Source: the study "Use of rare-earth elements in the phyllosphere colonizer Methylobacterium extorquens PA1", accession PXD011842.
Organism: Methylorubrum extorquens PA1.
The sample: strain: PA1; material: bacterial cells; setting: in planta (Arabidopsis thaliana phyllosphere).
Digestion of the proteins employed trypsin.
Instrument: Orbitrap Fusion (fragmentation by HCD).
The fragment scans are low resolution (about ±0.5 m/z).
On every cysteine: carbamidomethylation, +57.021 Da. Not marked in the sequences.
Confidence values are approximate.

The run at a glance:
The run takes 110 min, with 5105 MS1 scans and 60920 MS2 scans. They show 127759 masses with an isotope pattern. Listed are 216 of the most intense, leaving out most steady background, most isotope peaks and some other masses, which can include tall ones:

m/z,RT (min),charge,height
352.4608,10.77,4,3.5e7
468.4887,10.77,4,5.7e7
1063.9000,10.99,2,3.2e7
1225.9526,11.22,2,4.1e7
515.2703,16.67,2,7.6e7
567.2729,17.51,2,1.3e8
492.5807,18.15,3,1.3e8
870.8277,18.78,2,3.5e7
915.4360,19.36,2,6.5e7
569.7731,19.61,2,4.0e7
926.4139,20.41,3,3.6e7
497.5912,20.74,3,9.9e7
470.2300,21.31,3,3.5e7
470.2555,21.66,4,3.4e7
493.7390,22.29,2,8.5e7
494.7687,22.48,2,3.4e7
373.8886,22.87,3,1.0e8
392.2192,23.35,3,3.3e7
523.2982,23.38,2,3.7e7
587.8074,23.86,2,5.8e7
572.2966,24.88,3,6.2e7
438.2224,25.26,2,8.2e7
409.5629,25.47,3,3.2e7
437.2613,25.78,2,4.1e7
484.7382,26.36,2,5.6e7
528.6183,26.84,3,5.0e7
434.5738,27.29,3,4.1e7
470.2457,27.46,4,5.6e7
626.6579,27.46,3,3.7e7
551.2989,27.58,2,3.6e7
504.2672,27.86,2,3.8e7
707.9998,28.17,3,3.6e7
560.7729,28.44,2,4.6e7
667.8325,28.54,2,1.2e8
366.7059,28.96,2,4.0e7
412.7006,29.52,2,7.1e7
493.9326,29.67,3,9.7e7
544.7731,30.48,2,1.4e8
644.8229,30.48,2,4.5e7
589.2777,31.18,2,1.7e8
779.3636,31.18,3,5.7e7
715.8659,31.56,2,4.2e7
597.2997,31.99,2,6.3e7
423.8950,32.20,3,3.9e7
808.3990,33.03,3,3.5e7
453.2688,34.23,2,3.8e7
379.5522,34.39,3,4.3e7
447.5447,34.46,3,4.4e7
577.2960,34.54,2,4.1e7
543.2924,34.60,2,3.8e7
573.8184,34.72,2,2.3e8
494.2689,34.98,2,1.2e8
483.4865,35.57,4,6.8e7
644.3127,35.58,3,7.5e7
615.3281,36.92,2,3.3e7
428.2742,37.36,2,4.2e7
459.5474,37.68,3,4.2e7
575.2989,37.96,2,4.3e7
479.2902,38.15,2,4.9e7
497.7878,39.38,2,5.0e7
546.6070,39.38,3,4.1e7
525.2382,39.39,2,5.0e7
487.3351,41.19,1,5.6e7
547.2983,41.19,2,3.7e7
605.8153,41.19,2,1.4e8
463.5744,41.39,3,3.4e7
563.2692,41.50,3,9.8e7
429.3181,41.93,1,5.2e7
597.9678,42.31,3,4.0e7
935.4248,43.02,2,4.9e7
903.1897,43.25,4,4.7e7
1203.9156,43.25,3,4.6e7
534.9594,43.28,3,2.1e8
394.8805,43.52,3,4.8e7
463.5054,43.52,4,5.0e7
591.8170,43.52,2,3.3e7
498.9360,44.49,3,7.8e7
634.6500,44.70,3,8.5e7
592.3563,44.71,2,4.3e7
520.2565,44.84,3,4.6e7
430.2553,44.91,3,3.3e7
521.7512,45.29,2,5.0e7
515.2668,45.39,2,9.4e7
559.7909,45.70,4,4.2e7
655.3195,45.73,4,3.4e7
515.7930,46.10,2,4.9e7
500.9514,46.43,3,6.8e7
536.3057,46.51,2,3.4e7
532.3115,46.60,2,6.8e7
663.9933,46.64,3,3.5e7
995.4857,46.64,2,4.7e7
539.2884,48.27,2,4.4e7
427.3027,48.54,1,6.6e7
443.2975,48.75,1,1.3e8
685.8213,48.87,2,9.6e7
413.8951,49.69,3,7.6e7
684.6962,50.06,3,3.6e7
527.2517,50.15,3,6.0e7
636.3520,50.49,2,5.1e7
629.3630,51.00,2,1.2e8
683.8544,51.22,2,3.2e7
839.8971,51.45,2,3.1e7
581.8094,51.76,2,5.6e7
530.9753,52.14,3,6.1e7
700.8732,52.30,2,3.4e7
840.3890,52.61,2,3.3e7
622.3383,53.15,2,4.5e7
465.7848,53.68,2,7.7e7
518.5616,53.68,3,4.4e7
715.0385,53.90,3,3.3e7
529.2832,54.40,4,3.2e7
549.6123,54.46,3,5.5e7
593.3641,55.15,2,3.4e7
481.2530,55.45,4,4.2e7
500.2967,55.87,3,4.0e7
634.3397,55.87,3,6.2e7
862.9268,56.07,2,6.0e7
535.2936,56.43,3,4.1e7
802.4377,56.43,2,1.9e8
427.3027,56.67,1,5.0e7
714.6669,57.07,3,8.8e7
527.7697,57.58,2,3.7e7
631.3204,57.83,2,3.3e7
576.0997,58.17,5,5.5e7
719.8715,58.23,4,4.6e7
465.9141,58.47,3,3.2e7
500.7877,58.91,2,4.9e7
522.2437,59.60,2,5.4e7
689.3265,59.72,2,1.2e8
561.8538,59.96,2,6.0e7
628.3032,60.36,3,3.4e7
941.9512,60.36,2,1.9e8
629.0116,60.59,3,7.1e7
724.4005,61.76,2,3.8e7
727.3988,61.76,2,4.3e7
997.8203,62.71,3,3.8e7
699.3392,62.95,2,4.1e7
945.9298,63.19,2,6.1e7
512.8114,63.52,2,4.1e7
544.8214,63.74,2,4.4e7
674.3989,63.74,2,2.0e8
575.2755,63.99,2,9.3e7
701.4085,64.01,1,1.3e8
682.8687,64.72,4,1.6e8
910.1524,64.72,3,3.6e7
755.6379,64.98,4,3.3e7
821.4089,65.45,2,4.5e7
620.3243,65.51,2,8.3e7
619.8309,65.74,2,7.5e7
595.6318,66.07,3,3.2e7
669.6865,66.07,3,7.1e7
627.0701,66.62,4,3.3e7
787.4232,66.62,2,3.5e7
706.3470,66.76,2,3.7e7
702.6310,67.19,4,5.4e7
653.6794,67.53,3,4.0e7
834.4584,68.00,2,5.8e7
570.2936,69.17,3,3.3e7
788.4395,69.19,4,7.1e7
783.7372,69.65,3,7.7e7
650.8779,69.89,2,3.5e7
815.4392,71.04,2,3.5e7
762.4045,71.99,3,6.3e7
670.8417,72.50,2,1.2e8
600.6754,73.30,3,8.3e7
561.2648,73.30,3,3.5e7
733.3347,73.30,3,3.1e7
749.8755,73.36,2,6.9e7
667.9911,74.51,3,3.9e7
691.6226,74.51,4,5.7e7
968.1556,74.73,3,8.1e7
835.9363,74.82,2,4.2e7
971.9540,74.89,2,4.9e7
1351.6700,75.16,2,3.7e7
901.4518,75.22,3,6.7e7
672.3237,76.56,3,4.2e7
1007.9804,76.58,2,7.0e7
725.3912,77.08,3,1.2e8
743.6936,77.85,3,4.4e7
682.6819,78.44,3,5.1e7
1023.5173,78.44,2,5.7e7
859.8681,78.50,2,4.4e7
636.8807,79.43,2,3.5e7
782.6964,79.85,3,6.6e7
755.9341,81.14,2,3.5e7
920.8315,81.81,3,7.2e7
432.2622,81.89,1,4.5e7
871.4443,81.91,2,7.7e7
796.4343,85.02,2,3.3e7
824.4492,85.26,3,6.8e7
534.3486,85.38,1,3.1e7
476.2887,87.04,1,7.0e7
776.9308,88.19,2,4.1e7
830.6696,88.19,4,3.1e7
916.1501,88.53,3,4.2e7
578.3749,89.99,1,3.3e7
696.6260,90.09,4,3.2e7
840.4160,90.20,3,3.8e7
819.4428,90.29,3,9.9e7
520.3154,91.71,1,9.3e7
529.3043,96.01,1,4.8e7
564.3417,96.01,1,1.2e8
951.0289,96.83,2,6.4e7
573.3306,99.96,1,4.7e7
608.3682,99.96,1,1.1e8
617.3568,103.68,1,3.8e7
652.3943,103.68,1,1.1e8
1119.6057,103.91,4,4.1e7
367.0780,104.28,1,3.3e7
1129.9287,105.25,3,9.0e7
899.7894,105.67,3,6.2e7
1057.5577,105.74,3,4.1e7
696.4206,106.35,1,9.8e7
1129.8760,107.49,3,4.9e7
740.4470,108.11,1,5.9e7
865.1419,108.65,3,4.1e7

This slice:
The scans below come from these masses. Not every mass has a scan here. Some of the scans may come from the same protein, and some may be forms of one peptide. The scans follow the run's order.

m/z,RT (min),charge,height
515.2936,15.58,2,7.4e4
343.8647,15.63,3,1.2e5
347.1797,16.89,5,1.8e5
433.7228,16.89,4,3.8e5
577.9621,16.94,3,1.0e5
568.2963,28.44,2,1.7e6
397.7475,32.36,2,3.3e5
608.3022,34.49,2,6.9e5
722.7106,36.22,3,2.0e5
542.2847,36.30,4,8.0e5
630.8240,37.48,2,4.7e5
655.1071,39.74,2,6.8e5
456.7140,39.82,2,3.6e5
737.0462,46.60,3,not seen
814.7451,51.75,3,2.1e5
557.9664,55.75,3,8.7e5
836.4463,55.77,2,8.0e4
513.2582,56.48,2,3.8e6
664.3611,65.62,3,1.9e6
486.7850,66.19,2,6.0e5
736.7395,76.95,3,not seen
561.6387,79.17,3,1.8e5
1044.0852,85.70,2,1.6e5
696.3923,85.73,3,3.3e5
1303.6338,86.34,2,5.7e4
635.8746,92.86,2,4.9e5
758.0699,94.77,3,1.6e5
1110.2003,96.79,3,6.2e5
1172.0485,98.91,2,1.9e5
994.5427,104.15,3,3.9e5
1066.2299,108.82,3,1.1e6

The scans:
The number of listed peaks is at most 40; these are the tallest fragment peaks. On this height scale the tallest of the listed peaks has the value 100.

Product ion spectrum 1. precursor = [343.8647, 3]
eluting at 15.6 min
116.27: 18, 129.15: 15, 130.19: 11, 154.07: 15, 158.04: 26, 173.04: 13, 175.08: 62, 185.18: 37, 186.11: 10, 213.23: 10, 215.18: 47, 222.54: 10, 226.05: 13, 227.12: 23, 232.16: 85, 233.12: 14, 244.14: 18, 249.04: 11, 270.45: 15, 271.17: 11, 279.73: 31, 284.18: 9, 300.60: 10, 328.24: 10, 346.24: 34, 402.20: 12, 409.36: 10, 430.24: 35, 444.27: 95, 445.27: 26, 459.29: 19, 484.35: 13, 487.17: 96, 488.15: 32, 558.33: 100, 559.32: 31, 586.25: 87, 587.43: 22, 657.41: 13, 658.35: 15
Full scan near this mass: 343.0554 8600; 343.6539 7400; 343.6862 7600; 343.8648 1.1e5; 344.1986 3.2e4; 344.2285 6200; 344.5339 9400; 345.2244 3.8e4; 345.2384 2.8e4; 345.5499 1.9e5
Sequence: SRGEGVVIGR (99%)
Protein: Gamma carbonic anhydrase family protein (KEC54_08705, A0A2N9AUV5, Methylorubrum extorquens)
Fragment ions: {"158.04": "y_1-NH3", "173.04": "y_3^2", "175.08": "y_1", "226.05": "b_2-H2O", "227.12": "b_2-NH3", "232.16": "y_2", "244.14": "b_2 or b_5^2", "300.60": "y_6^2", "402.20": "a_4", "430.24": "b_4", "444.27": "y_4", "445.27": "y_4 isotope", "487.17": "b_5", "488.15": "b_5 isotope", "586.25": "b_6", "587.43": "b_6 isotope"}

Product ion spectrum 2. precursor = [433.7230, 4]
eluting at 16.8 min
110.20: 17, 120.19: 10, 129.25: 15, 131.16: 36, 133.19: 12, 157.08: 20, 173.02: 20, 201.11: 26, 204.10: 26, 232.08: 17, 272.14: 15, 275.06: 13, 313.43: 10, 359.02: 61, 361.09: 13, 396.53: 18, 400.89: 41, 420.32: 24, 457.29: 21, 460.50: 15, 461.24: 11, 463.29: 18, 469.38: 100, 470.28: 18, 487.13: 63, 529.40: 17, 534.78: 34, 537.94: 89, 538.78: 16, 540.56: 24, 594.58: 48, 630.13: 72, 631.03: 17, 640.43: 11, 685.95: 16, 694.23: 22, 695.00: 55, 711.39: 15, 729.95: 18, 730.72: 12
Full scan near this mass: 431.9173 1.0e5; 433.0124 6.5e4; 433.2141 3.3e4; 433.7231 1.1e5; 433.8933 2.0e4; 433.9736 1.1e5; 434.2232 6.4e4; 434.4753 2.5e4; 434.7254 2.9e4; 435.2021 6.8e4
Sequence: LCAEAIHHAAERPTR (99%)
Protein: SDR family NAD(P)-dependent oxidoreductase (KEC54_25880, A0AAX3WG03, Methylorubrum extorquens)
Fragment ions: {"110.20": "H immonium", "157.08": "y_1-H2O", "313.43": "y_8^3", "359.02": "y_9^3 or b_10^3", "400.89": "y_7^2", "469.38": "y_8^2", "487.13": "y_13^3", "529.40": "y_4", "537.94": "y_9^2 or b_10^2", "540.56": "y_14^3", "594.58": "y_10^2", "630.13": "y_11^2", "640.43": "y_5-H2O or b_6-H2O", "694.23": "y_12^2", "711.39": "y_6-H2O", "729.95": "y_13^2"}

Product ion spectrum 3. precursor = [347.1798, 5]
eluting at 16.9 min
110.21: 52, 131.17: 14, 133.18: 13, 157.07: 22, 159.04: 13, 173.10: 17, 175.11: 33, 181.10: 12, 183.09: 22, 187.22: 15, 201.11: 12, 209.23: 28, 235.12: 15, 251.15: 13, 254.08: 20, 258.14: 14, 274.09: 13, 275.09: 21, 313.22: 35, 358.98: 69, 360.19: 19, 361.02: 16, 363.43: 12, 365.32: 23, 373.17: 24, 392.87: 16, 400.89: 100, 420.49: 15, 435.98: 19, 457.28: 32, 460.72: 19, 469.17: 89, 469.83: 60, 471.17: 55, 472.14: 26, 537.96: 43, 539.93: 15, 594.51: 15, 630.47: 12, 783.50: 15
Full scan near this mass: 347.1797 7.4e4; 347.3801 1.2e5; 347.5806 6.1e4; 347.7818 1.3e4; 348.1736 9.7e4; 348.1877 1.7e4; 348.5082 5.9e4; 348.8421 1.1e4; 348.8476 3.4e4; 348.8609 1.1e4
The same neutral mass as scan 2, in a different charge state and at about the same time. Shared peaks include scan 2's y_7^2, y_8^2, y_8^3 and y_10^2.
Sequence: LCAEAIHHAAERPTR (99%)
Protein: SDR family NAD(P)-dependent oxidoreductase (KEC54_25880, A0AAX3WG03, Methylorubrum extorquens)
Fragment ions: {"110.21": "H immonium", "157.07": "y_1-H2O", "175.11": "y_1", "187.22": "y_3^2", "258.14": "y_2-H2O", "274.09": "b_2", "313.22": "y_8^3", "358.98": "y_9^3 or b_10^3", "365.32": "y_6^2", "373.17": "y_3", "400.89": "y_7^2", "420.49": "y_11^3", "469.17": "y_8^2", "537.96": "y_9^2 or b_10^2", "594.51": "y_10^2"}

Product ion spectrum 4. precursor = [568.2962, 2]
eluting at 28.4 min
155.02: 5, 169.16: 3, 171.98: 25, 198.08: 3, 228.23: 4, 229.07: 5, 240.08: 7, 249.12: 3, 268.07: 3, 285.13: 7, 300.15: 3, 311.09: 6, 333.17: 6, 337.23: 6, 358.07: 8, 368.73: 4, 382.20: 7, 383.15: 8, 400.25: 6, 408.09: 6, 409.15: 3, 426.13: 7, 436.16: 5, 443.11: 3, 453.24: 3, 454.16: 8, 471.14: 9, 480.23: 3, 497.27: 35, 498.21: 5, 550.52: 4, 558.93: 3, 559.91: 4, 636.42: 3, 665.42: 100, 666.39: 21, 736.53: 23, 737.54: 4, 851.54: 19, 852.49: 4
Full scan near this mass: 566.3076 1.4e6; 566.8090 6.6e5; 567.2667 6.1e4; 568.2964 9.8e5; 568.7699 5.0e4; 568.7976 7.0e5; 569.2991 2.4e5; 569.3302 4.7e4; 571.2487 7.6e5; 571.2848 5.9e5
Sequence: GNLDAPAPGPAR (99%)
Protein: a variant or close relative of SDR family NAD(P)-dependent oxidoreductase (KEC54_25880, A0AAX3WG03, Methylorubrum extorquens)
Fragment ions: {"155.02": "b_2-NH3", "171.98": "b_2", "228.23": "y_2-H2O", "229.07": "y_2-NH3", "268.07": "b_3-NH3", "285.13": "b_3", "383.15": "b_4-NH3", "443.11": "a_5", "453.24": "b_5-H2O", "454.16": "b_5-NH3", "471.14": "b_5", "480.23": "y_5-NH3", "497.27": "y_5", "498.21": "y_5 isotope", "665.42": "y_7", "666.39": "y_7 isotope", "736.53": "y_8 or b_8", "851.54": "y_9", "852.49": "y_9 isotope"}

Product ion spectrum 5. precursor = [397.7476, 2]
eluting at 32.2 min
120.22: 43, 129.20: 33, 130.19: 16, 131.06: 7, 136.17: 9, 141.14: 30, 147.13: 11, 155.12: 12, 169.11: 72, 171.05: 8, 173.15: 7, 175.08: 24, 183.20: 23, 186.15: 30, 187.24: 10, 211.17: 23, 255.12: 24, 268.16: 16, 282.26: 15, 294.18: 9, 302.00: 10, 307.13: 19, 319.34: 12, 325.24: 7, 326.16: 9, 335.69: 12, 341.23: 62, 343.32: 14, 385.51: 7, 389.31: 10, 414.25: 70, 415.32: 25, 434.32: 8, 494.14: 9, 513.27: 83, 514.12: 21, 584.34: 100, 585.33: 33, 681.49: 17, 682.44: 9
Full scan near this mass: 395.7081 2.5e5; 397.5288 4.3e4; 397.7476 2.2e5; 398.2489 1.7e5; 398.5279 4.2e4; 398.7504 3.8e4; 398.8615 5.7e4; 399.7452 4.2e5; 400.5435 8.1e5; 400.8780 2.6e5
Sequence: LPAVAAPR (99%)
Protein: Alpha/beta hydrolase domain-containing protein (BK022_10605, A0A1S1P5Z6, Methylorubrum extorquens)
Fragment ions: {"175.08": "y_1", "183.20": "a_2", "211.17": "b_2", "255.12": "y_2-NH3", "282.26": "b_3", "325.24": "y_3-H2O", "326.16": "y_3-NH3", "341.23": "y_7^2", "343.32": "y_3", "414.25": "y_4", "415.32": "y_4 isotope", "434.32": "b_5-H2O", "513.27": "y_5", "514.12": "y_5 isotope", "584.34": "y_6", "585.33": "y_6 isotope", "681.49": "y_7", "682.44": "y_7 isotope"}

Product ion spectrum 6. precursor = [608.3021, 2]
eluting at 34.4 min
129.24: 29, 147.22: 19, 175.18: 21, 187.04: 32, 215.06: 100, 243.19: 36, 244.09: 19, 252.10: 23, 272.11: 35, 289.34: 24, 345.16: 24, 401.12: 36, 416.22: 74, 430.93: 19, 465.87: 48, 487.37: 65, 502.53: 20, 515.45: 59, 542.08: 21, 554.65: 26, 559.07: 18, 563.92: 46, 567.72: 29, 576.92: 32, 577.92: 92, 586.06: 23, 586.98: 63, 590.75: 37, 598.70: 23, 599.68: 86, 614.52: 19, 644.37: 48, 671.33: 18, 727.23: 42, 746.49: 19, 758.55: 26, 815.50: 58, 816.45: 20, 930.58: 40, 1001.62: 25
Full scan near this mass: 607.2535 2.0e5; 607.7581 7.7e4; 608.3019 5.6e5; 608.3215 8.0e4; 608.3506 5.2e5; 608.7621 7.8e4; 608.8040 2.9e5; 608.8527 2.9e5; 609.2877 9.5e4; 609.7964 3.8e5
Sequence: VDADGNEVAGIR (99%)
Protein: Alpha/beta hydrolase domain-containing protein (BK022_10605, A0A1S1P5Z6, Methylorubrum extorquens)
Fragment ions: {"175.18": "y_1", "187.04": "a_2", "215.06": "b_2", "345.16": "y_3", "401.12": "b_4", "416.22": "y_4", "465.87": "y_9^2", "515.45": "y_5", "559.07": "y_11^2", "599.68": "precursor-H2O^2", "644.37": "y_6", "758.55": "y_7", "815.50": "y_8", "816.45": "y_8 isotope", "930.58": "y_9", "1001.62": "y_10"}

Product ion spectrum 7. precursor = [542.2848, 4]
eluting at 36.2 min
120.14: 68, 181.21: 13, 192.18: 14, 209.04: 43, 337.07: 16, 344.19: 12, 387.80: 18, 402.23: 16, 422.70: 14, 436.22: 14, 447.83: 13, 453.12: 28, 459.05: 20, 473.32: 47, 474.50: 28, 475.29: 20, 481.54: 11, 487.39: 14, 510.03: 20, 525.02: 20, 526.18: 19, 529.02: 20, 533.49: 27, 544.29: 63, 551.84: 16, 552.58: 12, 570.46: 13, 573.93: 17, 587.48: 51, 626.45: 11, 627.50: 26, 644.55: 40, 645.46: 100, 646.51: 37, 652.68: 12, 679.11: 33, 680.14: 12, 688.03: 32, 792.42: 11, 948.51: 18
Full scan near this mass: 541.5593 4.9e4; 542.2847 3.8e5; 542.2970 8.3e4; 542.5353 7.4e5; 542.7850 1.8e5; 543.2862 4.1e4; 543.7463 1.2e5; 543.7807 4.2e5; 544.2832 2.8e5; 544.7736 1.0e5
Sequence: AHGAVGGRLEPGANSFTAAQVR (99%)
Protein: PepSY domain-containing protein (TK0001_5401, A0A2N9AXC7, Methylorubrum extorquens)
Fragment ions: {"120.14": "F immonium", "181.21": "a_2", "209.04": "b_2", "337.07": "b_4", "402.23": "y_3", "436.22": "b_5", "459.05": "b_15^3", "473.32": "y_4", "544.29": "y_5", "551.84": "b_12^2", "587.48": "b_13^2", "644.55": "b_14^2", "645.46": "y_6", "646.51": "y_6 isotope", "679.11": "b_15-H2O^2", "688.03": "b_15^2", "792.42": "y_7", "948.51": "b_10"}

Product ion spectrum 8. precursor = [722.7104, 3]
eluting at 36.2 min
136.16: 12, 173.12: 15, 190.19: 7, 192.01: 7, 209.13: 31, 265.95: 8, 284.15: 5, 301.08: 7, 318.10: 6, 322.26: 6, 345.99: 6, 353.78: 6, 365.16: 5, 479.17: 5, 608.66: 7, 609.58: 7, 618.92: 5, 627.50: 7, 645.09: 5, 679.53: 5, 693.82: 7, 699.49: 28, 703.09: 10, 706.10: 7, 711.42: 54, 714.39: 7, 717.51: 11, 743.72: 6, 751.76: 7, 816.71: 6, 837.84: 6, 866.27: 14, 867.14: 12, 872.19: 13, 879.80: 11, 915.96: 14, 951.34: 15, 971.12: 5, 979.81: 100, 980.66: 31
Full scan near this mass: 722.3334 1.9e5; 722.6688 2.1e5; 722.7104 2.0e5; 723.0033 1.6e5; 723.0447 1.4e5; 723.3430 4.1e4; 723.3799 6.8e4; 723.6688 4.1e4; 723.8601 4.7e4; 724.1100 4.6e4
Sequence: AHGAVGGRLEPGANSFTAAQVR (90%)
Protein: PepSY domain-containing protein (TK0001_5401, A0A2N9AXC7, Methylorubrum extorquens)
Fragment ions: {"209.13": "b_2", "265.95": "b_3", "353.78": "b_8^2", "866.27": "y_17^2", "915.96": "y_18^2", "951.34": "y_19^2", "979.81": "y_20^2"}

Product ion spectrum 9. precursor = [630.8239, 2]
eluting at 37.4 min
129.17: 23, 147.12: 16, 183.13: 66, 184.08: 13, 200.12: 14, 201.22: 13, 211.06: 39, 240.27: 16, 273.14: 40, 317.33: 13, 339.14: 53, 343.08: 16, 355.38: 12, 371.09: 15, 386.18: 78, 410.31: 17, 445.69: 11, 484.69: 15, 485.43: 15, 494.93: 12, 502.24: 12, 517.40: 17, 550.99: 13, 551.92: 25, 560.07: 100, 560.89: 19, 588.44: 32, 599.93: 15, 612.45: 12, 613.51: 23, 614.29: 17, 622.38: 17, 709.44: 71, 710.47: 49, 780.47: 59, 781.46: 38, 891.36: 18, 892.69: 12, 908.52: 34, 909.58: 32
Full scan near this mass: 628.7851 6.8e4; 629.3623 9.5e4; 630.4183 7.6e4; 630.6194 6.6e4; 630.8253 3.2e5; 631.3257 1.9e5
Sequence: AAPLQAPYCAAK (99%)
Protein: SDR family NAD(P)-dependent oxidoreductase (KEC54_25880, A0AAX3WG03, Methylorubrum extorquens)
Fragment ions: {"129.17": "y_1-H2O", "147.12": "y_1", "240.27": "b_3", "355.38": "y_6^2", "560.07": "y_10^2", "612.45": "y_5", "709.44": "y_6", "780.47": "y_7", "781.46": "y_7 isotope", "908.52": "y_8"}

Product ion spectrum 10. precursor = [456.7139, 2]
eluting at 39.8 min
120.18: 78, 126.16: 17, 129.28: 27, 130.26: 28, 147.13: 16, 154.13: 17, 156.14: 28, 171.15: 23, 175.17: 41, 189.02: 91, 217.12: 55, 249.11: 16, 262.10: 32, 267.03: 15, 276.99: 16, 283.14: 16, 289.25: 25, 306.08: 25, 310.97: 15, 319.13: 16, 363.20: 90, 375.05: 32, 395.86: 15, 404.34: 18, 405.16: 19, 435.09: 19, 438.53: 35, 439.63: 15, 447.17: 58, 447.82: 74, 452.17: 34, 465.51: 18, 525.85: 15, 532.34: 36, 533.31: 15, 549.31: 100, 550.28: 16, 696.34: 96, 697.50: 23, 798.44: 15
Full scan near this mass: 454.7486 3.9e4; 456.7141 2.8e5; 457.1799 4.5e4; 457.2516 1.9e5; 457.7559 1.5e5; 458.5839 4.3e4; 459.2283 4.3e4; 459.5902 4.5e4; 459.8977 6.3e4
Sequence: SEFWTSR (99%)
Protein: SDR family NAD(P)-dependent oxidoreductase (KEC54_25880, A0AAX3WG03, Methylorubrum extorquens)
Fragment ions: {"120.18": "F immonium", "175.17": "y_1", "189.02": "a_2", "217.12": "b_2", "262.10": "y_2", "363.20": "y_3", "404.34": "y_6-H2O^2", "447.82": "precursor-H2O^2", "549.31": "y_4", "550.28": "b_4", "696.34": "y_5", "697.50": "y_5 isotope"}

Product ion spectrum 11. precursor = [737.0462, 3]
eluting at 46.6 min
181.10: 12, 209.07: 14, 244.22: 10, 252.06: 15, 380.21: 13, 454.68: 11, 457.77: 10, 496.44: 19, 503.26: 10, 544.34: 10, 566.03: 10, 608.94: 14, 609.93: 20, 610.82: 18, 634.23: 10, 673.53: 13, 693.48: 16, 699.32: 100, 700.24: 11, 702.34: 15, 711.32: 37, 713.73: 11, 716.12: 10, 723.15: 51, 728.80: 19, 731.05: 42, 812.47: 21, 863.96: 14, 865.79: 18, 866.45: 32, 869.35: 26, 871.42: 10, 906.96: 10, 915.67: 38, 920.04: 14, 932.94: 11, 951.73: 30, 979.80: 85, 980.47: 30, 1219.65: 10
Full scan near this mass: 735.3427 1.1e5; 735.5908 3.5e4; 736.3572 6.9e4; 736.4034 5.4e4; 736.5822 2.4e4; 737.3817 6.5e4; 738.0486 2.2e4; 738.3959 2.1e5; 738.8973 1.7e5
Sequence: [Carbamyl]-AHGAVGGRLEPGANSFTAAQVR (30%); something unlisted (70%)
Protein: PepSY domain-containing protein (TK0001_5401, A0A2N9AXC7, Methylorubrum extorquens), if the peptide is right
Fragment ions: {"252.06": "b_2", "380.21": "b_4", "496.44": "b_10^2", "544.34": "y_5", "608.94": "b_13^2", "609.93": "y_12^2", "699.32": "y_21^3", "866.45": "y_17^2", "869.35": "b_18^2", "915.67": "y_18^2", "979.80": "y_20^2"}

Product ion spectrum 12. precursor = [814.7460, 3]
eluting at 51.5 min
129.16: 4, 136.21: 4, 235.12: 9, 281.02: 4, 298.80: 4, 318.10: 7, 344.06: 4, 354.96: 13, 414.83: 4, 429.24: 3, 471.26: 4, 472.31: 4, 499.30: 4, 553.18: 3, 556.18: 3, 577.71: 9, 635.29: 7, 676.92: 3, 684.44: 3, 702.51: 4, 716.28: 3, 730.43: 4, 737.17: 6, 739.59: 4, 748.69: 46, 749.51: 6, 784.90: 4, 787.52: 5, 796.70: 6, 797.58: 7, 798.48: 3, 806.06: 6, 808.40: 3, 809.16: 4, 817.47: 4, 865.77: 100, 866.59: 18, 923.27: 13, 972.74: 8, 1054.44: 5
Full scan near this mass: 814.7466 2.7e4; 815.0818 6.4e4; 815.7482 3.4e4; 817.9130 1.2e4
Sequence: FSTYVDPHPESGPQYRPLVPR (90%)
Protein: Alpha/beta hydrolase domain-containing protein (BK022_10605, A0A1S1P5Z6, Methylorubrum extorquens)
Fragment ions: {"136.21": "Y immonium", "235.12": "b_2", "318.10": "b_3-H2O", "471.26": "a_4", "499.30": "b_4", "577.71": "y_15^3", "635.29": "y_11^2", "748.69": "y_13^2", "865.77": "y_15^2", "923.27": "y_16^2", "972.74": "y_17^2"}

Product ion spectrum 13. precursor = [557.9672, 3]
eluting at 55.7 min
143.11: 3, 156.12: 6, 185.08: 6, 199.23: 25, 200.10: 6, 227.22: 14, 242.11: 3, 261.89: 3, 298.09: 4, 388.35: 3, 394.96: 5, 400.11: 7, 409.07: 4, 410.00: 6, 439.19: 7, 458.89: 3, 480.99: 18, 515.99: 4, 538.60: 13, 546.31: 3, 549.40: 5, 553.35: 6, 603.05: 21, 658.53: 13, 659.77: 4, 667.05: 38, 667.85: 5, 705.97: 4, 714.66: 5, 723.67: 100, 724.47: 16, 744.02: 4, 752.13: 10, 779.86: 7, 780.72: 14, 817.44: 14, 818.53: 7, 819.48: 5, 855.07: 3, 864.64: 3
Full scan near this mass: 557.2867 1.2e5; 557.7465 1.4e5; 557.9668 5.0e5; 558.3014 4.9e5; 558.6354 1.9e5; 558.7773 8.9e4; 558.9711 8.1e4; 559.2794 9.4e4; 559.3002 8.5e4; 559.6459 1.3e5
Sequence: LLLQEDGDRMIAAAR (99%)
Protein: Alpha/beta hydrolase domain-containing protein (BK022_10605, A0A1S1P5Z6, Methylorubrum extorquens)
Fragment ions: {"199.23": "a_2", "227.22": "b_2", "388.35": "y_4", "394.96": "y_7^2", "480.99": "y_9^2", "538.60": "y_10^2", "603.05": "y_11^2", "667.05": "y_12^2", "723.67": "y_13^2", "779.86": "y_14^2"}

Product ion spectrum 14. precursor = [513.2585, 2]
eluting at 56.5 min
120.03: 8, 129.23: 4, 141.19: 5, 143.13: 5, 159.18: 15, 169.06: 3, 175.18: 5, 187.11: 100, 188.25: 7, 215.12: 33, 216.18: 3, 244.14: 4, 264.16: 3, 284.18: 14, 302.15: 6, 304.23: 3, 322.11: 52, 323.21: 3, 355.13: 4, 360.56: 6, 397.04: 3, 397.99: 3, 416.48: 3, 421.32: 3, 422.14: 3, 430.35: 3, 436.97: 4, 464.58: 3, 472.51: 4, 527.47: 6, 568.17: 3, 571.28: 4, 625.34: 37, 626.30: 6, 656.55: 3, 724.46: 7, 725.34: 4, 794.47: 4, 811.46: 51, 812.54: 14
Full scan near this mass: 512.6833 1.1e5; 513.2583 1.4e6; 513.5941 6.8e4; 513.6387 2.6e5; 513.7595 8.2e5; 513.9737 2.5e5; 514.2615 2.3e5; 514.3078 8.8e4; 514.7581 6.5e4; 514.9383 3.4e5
Sequence: TLSVGMDFR (99%)
Protein: PepSY domain-containing protein (TK0001_5401, A0A2N9AXC7, Methylorubrum extorquens)
Fragment ions: {"120.03": "F immonium", "175.18": "y_1", "187.11": "a_2", "215.12": "b_2", "284.18": "b_3-H2O", "302.15": "b_3", "322.11": "y_2", "568.17": "y_4", "571.28": "b_6-H2O", "625.34": "y_5", "626.30": "y_5 isotope", "724.46": "y_6", "725.34": "y_6 isotope", "811.46": "y_7", "812.54": "y_7 isotope"}

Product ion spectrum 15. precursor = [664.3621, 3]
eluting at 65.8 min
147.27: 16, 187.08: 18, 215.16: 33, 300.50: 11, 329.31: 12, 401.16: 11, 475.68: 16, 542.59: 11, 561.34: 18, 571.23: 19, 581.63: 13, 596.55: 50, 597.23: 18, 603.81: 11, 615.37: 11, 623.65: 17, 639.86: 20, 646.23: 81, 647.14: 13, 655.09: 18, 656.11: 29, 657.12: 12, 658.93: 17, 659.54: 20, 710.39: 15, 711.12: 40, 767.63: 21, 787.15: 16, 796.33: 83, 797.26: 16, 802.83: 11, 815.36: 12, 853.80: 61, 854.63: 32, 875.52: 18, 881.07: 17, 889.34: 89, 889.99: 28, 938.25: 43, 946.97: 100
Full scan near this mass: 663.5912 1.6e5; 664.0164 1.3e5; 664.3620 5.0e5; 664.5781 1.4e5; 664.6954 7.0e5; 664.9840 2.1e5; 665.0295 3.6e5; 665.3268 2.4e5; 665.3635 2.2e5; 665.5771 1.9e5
Relative to scan 6, the neutral mass is about 775.47 Da heavier. Shared peaks include that scan's b_2 and b_4. Moved by the same mass, divided by the ion's charge: scan 6's y_9^2 to 853.80 (y_17^2 here), y_11^2 to 946.97 (y_19^2 here).
Sequence: VDADGNEVAGIRLPAVAAPR (99%)
Protein: Alpha/beta hydrolase domain-containing protein (BK022_10605, A0A1S1P5Z6, Methylorubrum extorquens)
Fragment ions: {"187.08": "a_2", "215.16": "b_2", "401.16": "b_4", "561.34": "y_11^2", "596.55": "y_12^2", "646.23": "y_13^2", "656.11": "b_13^2", "710.39": "y_14^2", "767.63": "y_15^2", "787.15": "y_16-H2O^2", "796.33": "y_16^2", "853.80": "y_17^2", "889.34": "y_18^2", "946.97": "y_19^2"}

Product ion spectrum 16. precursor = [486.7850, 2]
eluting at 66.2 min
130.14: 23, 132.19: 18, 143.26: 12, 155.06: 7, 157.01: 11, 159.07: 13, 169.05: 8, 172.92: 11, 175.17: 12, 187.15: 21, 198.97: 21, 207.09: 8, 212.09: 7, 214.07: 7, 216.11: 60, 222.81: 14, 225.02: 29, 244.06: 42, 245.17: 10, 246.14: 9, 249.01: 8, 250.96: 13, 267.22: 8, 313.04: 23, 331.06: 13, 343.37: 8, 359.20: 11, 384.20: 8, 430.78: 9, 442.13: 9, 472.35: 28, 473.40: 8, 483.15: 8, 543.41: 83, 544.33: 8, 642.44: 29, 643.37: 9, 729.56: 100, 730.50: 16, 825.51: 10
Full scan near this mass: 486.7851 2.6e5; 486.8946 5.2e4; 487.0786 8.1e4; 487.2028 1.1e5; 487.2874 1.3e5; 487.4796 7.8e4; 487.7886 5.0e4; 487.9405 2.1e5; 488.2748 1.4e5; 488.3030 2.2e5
Sequence: GWSVAILAR (99%)
Protein: SDR family NAD(P)-dependent oxidoreductase (KEC54_25880, A0AAX3WG03, Methylorubrum extorquens)
Fragment ions: {"159.07": "W immonium", "175.17": "y_1", "216.11": "a_2", "244.06": "b_2", "246.14": "y_2", "331.06": "b_3", "359.20": "y_3", "472.35": "y_4", "473.40": "y_4 isotope", "483.15": "b_5-H2O", "543.41": "y_5", "544.33": "y_5 isotope", "642.44": "y_6", "643.37": "y_6 isotope", "729.56": "y_7", "730.50": "y_7 isotope"}

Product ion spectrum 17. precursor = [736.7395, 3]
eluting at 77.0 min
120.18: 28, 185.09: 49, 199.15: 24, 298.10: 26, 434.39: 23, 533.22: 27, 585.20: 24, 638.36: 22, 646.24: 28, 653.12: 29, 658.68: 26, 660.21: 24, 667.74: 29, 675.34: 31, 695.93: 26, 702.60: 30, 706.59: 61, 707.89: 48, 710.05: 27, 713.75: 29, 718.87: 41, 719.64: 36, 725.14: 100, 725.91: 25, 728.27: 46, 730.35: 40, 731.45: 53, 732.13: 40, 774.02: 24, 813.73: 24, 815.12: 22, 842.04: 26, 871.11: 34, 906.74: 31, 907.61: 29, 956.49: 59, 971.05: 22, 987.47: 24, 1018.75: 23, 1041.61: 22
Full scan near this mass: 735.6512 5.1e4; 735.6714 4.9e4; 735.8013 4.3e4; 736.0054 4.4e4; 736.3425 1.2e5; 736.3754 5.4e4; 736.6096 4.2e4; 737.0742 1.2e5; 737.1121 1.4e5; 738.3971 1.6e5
Sequence: ALLVALEEWVKDGKAPPESR (80%); something unlisted (20%)
Protein: Alpha/beta hydrolase domain-containing protein (BK022_10605, A0A1S1P5Z6, Methylorubrum extorquens), if the peptide is right
Fragment ions: {"185.09": "b_2", "199.15": "b_4^2", "298.10": "b_3", "585.20": "y_5", "638.36": "y_6-H2O", "675.34": "y_18^3 or b_12-H2O^2", "871.11": "y_15^2", "906.74": "y_16^2", "956.49": "y_9"}

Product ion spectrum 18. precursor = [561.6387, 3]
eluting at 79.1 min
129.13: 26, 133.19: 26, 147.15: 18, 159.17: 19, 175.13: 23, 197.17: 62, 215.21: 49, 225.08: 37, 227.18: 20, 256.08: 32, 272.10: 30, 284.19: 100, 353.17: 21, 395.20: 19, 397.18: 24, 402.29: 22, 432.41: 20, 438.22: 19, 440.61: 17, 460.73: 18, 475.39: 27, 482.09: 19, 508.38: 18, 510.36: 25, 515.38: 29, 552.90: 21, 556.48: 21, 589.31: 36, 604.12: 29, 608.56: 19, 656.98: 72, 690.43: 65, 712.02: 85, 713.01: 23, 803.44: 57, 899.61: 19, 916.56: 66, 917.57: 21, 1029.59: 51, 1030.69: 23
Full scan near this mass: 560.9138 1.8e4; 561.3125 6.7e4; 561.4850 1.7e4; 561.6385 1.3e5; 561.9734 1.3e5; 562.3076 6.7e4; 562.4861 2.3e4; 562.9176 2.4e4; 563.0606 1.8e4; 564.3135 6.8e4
Sequence: EIQPWILLTNYHR (99%)
Protein: AMP nucleosidase (amn, A0A2N9AXZ8, Methylorubrum extorquens)
Fragment ions: {"159.17": "W immonium", "175.13": "y_1", "215.21": "a_2", "225.08": "b_2-H2O", "353.17": "b_3-H2O", "402.29": "y_6^2", "438.22": "y_10^3", "475.39": "y_3", "515.38": "y_8^2", "589.31": "y_4", "608.56": "y_9^2", "656.98": "y_10^2", "690.43": "y_5", "712.02": "y_11-H2O^2", "803.44": "y_6", "916.56": "y_7", "917.57": "y_7 isotope", "1029.59": "y_8", "1030.69": "y_8 isotope"}

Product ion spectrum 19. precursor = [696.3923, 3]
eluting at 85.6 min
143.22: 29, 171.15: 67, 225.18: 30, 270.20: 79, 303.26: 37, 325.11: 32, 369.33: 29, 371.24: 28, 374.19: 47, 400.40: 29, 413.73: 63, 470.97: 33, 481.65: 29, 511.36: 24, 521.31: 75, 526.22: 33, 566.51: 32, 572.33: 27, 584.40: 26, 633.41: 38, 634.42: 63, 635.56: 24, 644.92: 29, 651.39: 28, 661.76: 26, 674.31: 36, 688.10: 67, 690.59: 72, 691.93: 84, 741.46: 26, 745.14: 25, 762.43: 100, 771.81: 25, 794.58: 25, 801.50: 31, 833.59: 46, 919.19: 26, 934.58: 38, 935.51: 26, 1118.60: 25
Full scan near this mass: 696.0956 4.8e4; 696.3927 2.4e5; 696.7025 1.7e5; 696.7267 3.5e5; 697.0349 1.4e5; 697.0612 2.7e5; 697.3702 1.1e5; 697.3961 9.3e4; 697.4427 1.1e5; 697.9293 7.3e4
Sequence: VAVVTGGSAGIGLATAQLFAQR (99%)
Protein: SDR family NAD(P)-dependent oxidoreductase (KEC54_25880, A0AAX3WG03, Methylorubrum extorquens)
Fragment ions: {"143.22": "a_2", "171.15": "b_2", "270.20": "b_3", "303.26": "y_2", "369.33": "b_4", "374.19": "y_3", "400.40": "b_10^2", "521.31": "y_4", "584.40": "b_7", "634.42": "y_5", "635.56": "y_5 isotope", "644.92": "y_12^2", "690.59": "precursor-H2O^3", "762.43": "y_6", "833.59": "y_7", "934.58": "y_8", "935.51": "y_8 isotope", "1118.60": "y_10"}

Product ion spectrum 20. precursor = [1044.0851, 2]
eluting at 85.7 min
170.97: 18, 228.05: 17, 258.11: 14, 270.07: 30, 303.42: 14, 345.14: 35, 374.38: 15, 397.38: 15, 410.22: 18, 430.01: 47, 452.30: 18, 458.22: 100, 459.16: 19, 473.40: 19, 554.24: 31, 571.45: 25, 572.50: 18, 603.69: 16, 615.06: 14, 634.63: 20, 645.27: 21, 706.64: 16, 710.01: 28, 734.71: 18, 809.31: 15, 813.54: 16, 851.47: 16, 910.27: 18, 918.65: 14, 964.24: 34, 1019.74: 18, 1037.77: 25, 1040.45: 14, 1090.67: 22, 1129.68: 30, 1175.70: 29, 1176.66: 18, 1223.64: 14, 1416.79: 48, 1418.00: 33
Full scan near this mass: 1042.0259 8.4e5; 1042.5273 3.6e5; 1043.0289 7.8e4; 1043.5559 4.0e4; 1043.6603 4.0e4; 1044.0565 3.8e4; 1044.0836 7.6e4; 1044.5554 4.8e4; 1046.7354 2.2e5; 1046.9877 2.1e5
Same neutral mass as scan 19, at another charge and at about the same time. Recurring here: that scan's b_2, b_3, y_2, y_3 and y_12^2.
Sequence: VAVVTGGSAGIGLATAQLFAQR (90%)
Protein: SDR family NAD(P)-dependent oxidoreductase (KEC54_25880, A0AAX3WG03, Methylorubrum extorquens)
Fragment ions: {"170.97": "b_2", "270.07": "b_3", "303.42": "y_2", "374.38": "y_3", "452.30": "b_5-H2O", "645.27": "y_12^2", "809.31": "y_17^2", "1175.70": "y_11", "1176.66": "y_11 isotope", "1416.79": "y_14"}

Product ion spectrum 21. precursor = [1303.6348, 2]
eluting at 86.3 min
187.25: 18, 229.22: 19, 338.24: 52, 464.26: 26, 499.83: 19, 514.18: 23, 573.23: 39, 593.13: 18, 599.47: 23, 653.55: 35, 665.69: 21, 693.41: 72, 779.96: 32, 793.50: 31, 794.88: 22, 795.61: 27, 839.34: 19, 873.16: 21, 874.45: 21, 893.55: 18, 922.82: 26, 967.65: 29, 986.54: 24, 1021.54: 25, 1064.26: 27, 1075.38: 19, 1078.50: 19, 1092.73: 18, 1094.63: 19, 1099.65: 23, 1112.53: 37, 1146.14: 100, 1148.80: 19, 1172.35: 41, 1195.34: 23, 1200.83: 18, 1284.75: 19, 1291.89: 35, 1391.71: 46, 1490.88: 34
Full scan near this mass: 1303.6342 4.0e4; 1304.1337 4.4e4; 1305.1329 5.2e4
Sequence: AWINNAMTTIVSPADQVTPEEYR (90%)
Protein: SDR family NAD(P)-dependent oxidoreductase (KEC54_25880, A0AAX3WG03, Methylorubrum extorquens)
Fragment ions: {"338.24": "y_2", "599.47": "b_5", "693.41": "y_5", "874.45": "a_8", "893.55": "y_7", "986.54": "b_9-NH3", "1021.54": "y_8", "1099.65": "b_10-NH3", "1284.75": "b_12-H2O", "1391.71": "y_12", "1490.88": "y_13"}

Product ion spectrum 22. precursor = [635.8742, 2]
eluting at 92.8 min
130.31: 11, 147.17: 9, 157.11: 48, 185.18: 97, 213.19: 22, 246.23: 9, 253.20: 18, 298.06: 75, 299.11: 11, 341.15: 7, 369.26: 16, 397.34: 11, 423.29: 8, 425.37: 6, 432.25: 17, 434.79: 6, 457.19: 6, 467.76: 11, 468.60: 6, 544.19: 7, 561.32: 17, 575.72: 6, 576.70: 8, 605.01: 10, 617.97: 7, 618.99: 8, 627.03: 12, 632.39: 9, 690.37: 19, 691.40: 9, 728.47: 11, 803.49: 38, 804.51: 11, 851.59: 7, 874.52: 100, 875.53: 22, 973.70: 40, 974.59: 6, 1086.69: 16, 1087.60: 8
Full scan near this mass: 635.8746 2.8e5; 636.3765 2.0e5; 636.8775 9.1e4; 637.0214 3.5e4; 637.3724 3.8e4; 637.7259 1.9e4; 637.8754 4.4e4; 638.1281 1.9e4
Sequence: ALLVALEEWVK (99%)
Protein: Alpha/beta hydrolase domain-containing protein (BK022_10605, A0A1S1P5Z6, Methylorubrum extorquens)
Fragment ions: {"147.17": "y_1", "157.11": "a_2", "185.18": "b_2", "246.23": "y_2", "298.06": "b_3", "369.26": "a_4", "397.34": "b_4", "432.25": "y_3", "561.32": "y_4", "627.03": "precursor-H2O^2", "690.37": "y_5", "691.40": "y_5 isotope", "803.49": "y_6", "804.51": "y_6 isotope", "874.52": "y_7", "875.53": "y_7 isotope", "973.70": "y_8", "974.59": "y_8 isotope", "1086.69": "y_9", "1087.60": "y_9 isotope"}

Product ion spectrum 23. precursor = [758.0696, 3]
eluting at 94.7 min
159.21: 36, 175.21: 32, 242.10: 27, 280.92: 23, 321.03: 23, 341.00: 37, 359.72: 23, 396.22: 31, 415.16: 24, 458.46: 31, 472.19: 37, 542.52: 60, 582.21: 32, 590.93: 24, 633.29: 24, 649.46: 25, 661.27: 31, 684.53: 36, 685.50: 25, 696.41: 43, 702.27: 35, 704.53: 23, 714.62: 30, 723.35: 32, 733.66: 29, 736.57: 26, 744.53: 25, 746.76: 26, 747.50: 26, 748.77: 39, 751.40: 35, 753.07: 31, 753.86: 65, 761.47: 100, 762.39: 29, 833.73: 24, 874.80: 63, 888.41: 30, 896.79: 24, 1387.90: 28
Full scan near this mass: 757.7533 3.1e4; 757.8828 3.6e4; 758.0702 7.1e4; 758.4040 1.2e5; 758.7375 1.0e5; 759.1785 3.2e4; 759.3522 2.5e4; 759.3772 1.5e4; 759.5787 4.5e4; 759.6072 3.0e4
Sequence: ASTVIGAATLGAQAWLGDDSVIR (90%)
Protein: Gamma carbonic anhydrase family protein (KEC54_08705, A0A2N9AUV5, Methylorubrum extorquens)
Fragment ions: {"175.21": "y_1", "242.10": "b_3-H2O", "472.19": "b_11^2 or b_5", "704.53": "y_6", "744.53": "y_7-NH3 or a_9", "747.50": "b_16-H2O^2", "761.47": "y_7", "762.39": "y_7 isotope", "833.73": "b_18-H2O^2", "874.80": "y_8", "1387.90": "y_13"}

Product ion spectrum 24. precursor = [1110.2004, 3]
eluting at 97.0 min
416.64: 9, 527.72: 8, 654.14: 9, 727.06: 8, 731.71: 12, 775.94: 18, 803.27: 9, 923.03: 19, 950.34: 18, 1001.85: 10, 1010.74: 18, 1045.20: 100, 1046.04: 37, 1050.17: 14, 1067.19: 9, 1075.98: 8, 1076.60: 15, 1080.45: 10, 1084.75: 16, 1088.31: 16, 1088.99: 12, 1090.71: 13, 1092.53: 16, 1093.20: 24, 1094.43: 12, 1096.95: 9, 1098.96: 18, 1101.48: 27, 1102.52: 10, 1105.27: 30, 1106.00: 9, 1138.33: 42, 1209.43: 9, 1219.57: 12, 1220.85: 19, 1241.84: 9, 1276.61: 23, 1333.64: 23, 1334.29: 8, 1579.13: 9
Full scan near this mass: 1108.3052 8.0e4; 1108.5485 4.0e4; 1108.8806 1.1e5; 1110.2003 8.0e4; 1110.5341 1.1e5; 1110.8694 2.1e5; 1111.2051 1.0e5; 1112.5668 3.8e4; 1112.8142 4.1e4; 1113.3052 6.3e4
Sequence: ATFTGWNLYADPFPAGALCDREGSQIPFAR (90%)
Protein: Alpha/beta hydrolase domain-containing protein (BK022_10605, A0A1S1P5Z6, Methylorubrum extorquens)
Fragment ions: {"923.03": "y_17^2", "1045.20": "y_19^2", "1075.98": "b_20-H2O^2", "1138.33": "y_21^2", "1219.57": "y_22^2", "1276.61": "y_23^2", "1333.64": "y_24^2", "1579.13": "y_28^2"}

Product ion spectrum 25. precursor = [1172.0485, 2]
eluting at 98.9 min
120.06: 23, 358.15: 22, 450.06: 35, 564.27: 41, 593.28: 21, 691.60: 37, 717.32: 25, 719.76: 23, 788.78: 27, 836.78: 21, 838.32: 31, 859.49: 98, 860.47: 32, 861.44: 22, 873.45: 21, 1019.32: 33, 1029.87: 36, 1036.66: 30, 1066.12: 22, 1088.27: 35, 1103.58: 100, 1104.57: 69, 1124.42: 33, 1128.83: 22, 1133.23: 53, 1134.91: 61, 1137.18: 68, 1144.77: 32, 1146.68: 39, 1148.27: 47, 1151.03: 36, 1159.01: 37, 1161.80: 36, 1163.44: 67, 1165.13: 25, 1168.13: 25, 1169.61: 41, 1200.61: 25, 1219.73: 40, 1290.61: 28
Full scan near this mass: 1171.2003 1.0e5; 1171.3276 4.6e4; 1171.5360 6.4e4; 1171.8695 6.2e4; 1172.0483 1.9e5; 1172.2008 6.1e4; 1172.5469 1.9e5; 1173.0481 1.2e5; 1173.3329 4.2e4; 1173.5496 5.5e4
Sequence: ATFTGWNLYADPFPAGALCDR (60%); something unlisted (40%)
Protein: Alpha/beta hydrolase domain-containing protein (BK022_10605, A0A1S1P5Z6, Methylorubrum extorquens), if the peptide is right
Fragment ions: {"120.06": "F immonium", "450.06": "y_3", "691.60": "y_6", "859.49": "y_8", "860.47": "y_8 isotope", "873.45": "b_8-H2O", "1036.66": "b_9-H2O", "1103.58": "y_10", "1104.57": "y_10 isotope", "1163.44": "precursor-H2O^2", "1200.61": "y_11-H2O"}

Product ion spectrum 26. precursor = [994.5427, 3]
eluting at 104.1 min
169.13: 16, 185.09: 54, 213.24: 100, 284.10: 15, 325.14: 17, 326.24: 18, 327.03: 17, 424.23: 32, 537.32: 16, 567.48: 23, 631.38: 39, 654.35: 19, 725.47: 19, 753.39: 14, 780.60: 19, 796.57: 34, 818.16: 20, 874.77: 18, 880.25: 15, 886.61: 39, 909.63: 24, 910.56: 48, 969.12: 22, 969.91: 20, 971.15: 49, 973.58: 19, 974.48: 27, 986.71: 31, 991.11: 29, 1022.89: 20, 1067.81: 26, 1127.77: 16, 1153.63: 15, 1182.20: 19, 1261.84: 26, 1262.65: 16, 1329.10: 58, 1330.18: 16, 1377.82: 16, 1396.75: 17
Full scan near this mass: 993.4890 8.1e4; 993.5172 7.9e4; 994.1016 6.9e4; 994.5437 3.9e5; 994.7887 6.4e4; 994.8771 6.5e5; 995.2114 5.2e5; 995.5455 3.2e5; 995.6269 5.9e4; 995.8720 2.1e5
Sequence: LVLPGGIVVEQAEAASADPAALIAASPWHK (90%)
Protein: AMP nucleosidase (amn, A0A2N9AXZ8, Methylorubrum extorquens)
Fragment ions: {"213.24": "b_2", "537.32": "b_6", "567.48": "y_4", "631.38": "y_12^2", "654.35": "y_5", "725.47": "y_6", "796.57": "y_7", "886.61": "y_27^3", "909.63": "y_8", "1022.89": "y_9", "1067.81": "y_21^2", "1261.84": "y_12", "1262.65": "y_12 isotope", "1329.10": "y_27^2"}

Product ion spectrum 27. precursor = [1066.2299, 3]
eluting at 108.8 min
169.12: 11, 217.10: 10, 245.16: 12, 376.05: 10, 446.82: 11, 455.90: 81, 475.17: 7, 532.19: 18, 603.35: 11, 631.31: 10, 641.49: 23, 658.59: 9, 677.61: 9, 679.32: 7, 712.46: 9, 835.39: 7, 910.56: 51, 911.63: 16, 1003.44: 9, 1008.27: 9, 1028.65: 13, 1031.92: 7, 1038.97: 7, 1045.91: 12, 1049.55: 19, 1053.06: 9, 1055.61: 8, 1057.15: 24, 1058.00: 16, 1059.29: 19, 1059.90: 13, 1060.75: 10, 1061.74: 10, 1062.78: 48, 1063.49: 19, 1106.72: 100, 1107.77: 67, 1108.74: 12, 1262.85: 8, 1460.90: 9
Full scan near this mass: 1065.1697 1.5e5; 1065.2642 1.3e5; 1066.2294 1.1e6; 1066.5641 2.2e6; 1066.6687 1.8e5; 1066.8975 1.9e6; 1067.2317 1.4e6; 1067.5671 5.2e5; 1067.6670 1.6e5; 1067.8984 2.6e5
Sequence: LSDQTLVEAADIGFPFMVGVPVPTAPNAIAR (90%)
Protein: Alpha/beta hydrolase domain-containing protein (BK022_10605, A0A1S1P5Z6, Methylorubrum extorquens)
Fragment ions: {"455.90": "y_9^2", "603.35": "y_12^2", "641.49": "y_6", "658.59": "b_6", "712.46": "y_7", "910.56": "y_9", "911.63": "y_9 isotope", "1028.65": "b_10", "1045.91": "b_20^2", "1106.72": "y_11", "1107.77": "y_11 isotope", "1262.85": "y_13", "1460.90": "b_14"}

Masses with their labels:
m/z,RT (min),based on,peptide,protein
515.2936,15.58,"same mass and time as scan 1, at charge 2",SRGEGVVIGR,Gamma carbonic anhydrase family protein (A0A2N9AUV5)
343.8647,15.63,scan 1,SRGEGVVIGR,Gamma carbonic anhydrase family protein (A0A2N9AUV5)
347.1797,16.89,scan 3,LCAEAIHHAAERPTR,SDR family NAD(P)-dependent oxidoreductase (A0AAX3WG03)
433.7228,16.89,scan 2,LCAEAIHHAAERPTR,SDR family NAD(P)-dependent oxidoreductase (A0AAX3WG03)
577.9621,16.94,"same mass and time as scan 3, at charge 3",LCAEAIHHAAERPTR,SDR family NAD(P)-dependent oxidoreductase (A0AAX3WG03)
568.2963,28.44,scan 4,GNLDAPAPGPAR,a variant or close relative of SDR family NAD(P)-dependent oxidoreductase (A0AAX3WG03)
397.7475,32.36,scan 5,LPAVAAPR,Alpha/beta hydrolase domain-containing protein (A0A1S1P5Z6)
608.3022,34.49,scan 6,VDADGNEVAGIR,Alpha/beta hydrolase domain-containing protein (A0A1S1P5Z6)
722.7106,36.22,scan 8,AHGAVGGRLEPGANSFTAAQVR,PepSY domain-containing protein (A0A2N9AXC7)
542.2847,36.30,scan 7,AHGAVGGRLEPGANSFTAAQVR,PepSY domain-containing protein (A0A2N9AXC7)
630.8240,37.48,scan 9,AAPLQAPYCAAK,SDR family NAD(P)-dependent oxidoreductase (A0AAX3WG03)
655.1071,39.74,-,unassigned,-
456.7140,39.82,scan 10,SEFWTSR,SDR family NAD(P)-dependent oxidoreductase (A0AAX3WG03)
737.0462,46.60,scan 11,[Carbamyl]-AHGAVGGRLEPGANSFTAAQVR (only a guess),"PepSY domain-containing protein (A0A2N9AXC7), if the peptide is right"
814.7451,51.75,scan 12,FSTYVDPHPESGPQYRPLVPR,Alpha/beta hydrolase domain-containing protein (A0A1S1P5Z6)
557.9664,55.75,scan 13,LLLQEDGDRMIAAAR,Alpha/beta hydrolase domain-containing protein (A0A1S1P5Z6)
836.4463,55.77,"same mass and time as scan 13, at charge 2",LLLQEDGDRMIAAAR,Alpha/beta hydrolase domain-containing protein (A0A1S1P5Z6)
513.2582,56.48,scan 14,TLSVGMDFR,PepSY domain-containing protein (A0A2N9AXC7)
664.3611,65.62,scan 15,VDADGNEVAGIRLPAVAAPR,Alpha/beta hydrolase domain-containing protein (A0A1S1P5Z6)
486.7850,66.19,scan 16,GWSVAILAR,SDR family NAD(P)-dependent oxidoreductase (A0AAX3WG03)
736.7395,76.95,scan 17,ALLVALEEWVKDGKAPPESR (uncertain),"Alpha/beta hydrolase domain-containing protein (A0A1S1P5Z6), if the peptide is right"
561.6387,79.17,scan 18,EIQPWILLTNYHR,amn
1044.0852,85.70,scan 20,VAVVTGGSAGIGLATAQLFAQR,SDR family NAD(P)-dependent oxidoreductase (A0AAX3WG03)
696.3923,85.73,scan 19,VAVVTGGSAGIGLATAQLFAQR,SDR family NAD(P)-dependent oxidoreductase (A0AAX3WG03)
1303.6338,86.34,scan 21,AWINNAMTTIVSPADQVTPEEYR,SDR family NAD(P)-dependent oxidoreductase (A0AAX3WG03)
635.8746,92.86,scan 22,ALLVALEEWVK,Alpha/beta hydrolase domain-containing protein (A0A1S1P5Z6)
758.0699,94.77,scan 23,ASTVIGAATLGAQAWLGDDSVIR,Gamma carbonic anhydrase family protein (A0A2N9AUV5)
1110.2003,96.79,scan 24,ATFTGWNLYADPFPAGALCDREGSQIPFAR,Alpha/beta hydrolase domain-containing protein (A0A1S1P5Z6)
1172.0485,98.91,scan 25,ATFTGWNLYADPFPAGALCDR (uncertain),"Alpha/beta hydrolase domain-containing protein (A0A1S1P5Z6), if the peptide is right"
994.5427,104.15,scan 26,LVLPGGIVVEQAEAASADPAALIAASPWHK,amn
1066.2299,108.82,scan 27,LSDQTLVEAADIGFPFMVGVPVPTAPNAIAR,Alpha/beta hydrolase domain-containing protein (A0A1S1P5Z6)

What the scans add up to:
- Scans 1 and 23: 2 peptides of Gamma carbonic anhydrase family protein (KEC54_08705, A0A2N9AUV5, Methylorubrum extorquens). These scans cover residues 26-48 and 233-242 of its 340 residues.
- Scans 2, 3, 4, 9, 10, 16, 19, 20 and 21: 7 peptides of SDR family NAD(P)-dependent oxidoreductase (KEC54_25880, A0AAX3WG03, Methylorubrum extorquens) or of its close relatives.
- Scans 5, 6, 12, 13, 15, 22, 24 and 27: 8 peptides of Alpha/beta hydrolase domain-containing protein (BK022_10605, A0A1S1P5Z6, Methylorubrum extorquens). These scans cover residues 469-479, 492-593 and 634-648 of its 652 residues. Scans 17 and 25 may belong here too.
- Scans 7, 8 and 14: 2 peptides of PepSY domain-containing protein (TK0001_5401, A0A2N9AXC7, Methylorubrum extorquens). These scans cover residues 35-56 and 88-96 of its 102 residues. Scan 11 may belong here too.
- Scans 18 and 26: 2 peptides of AMP nucleosidase (amn, A0A2N9AXZ8, Methylorubrum extorquens). These scans cover residues 202-214 and 235-264 of its 495 residues.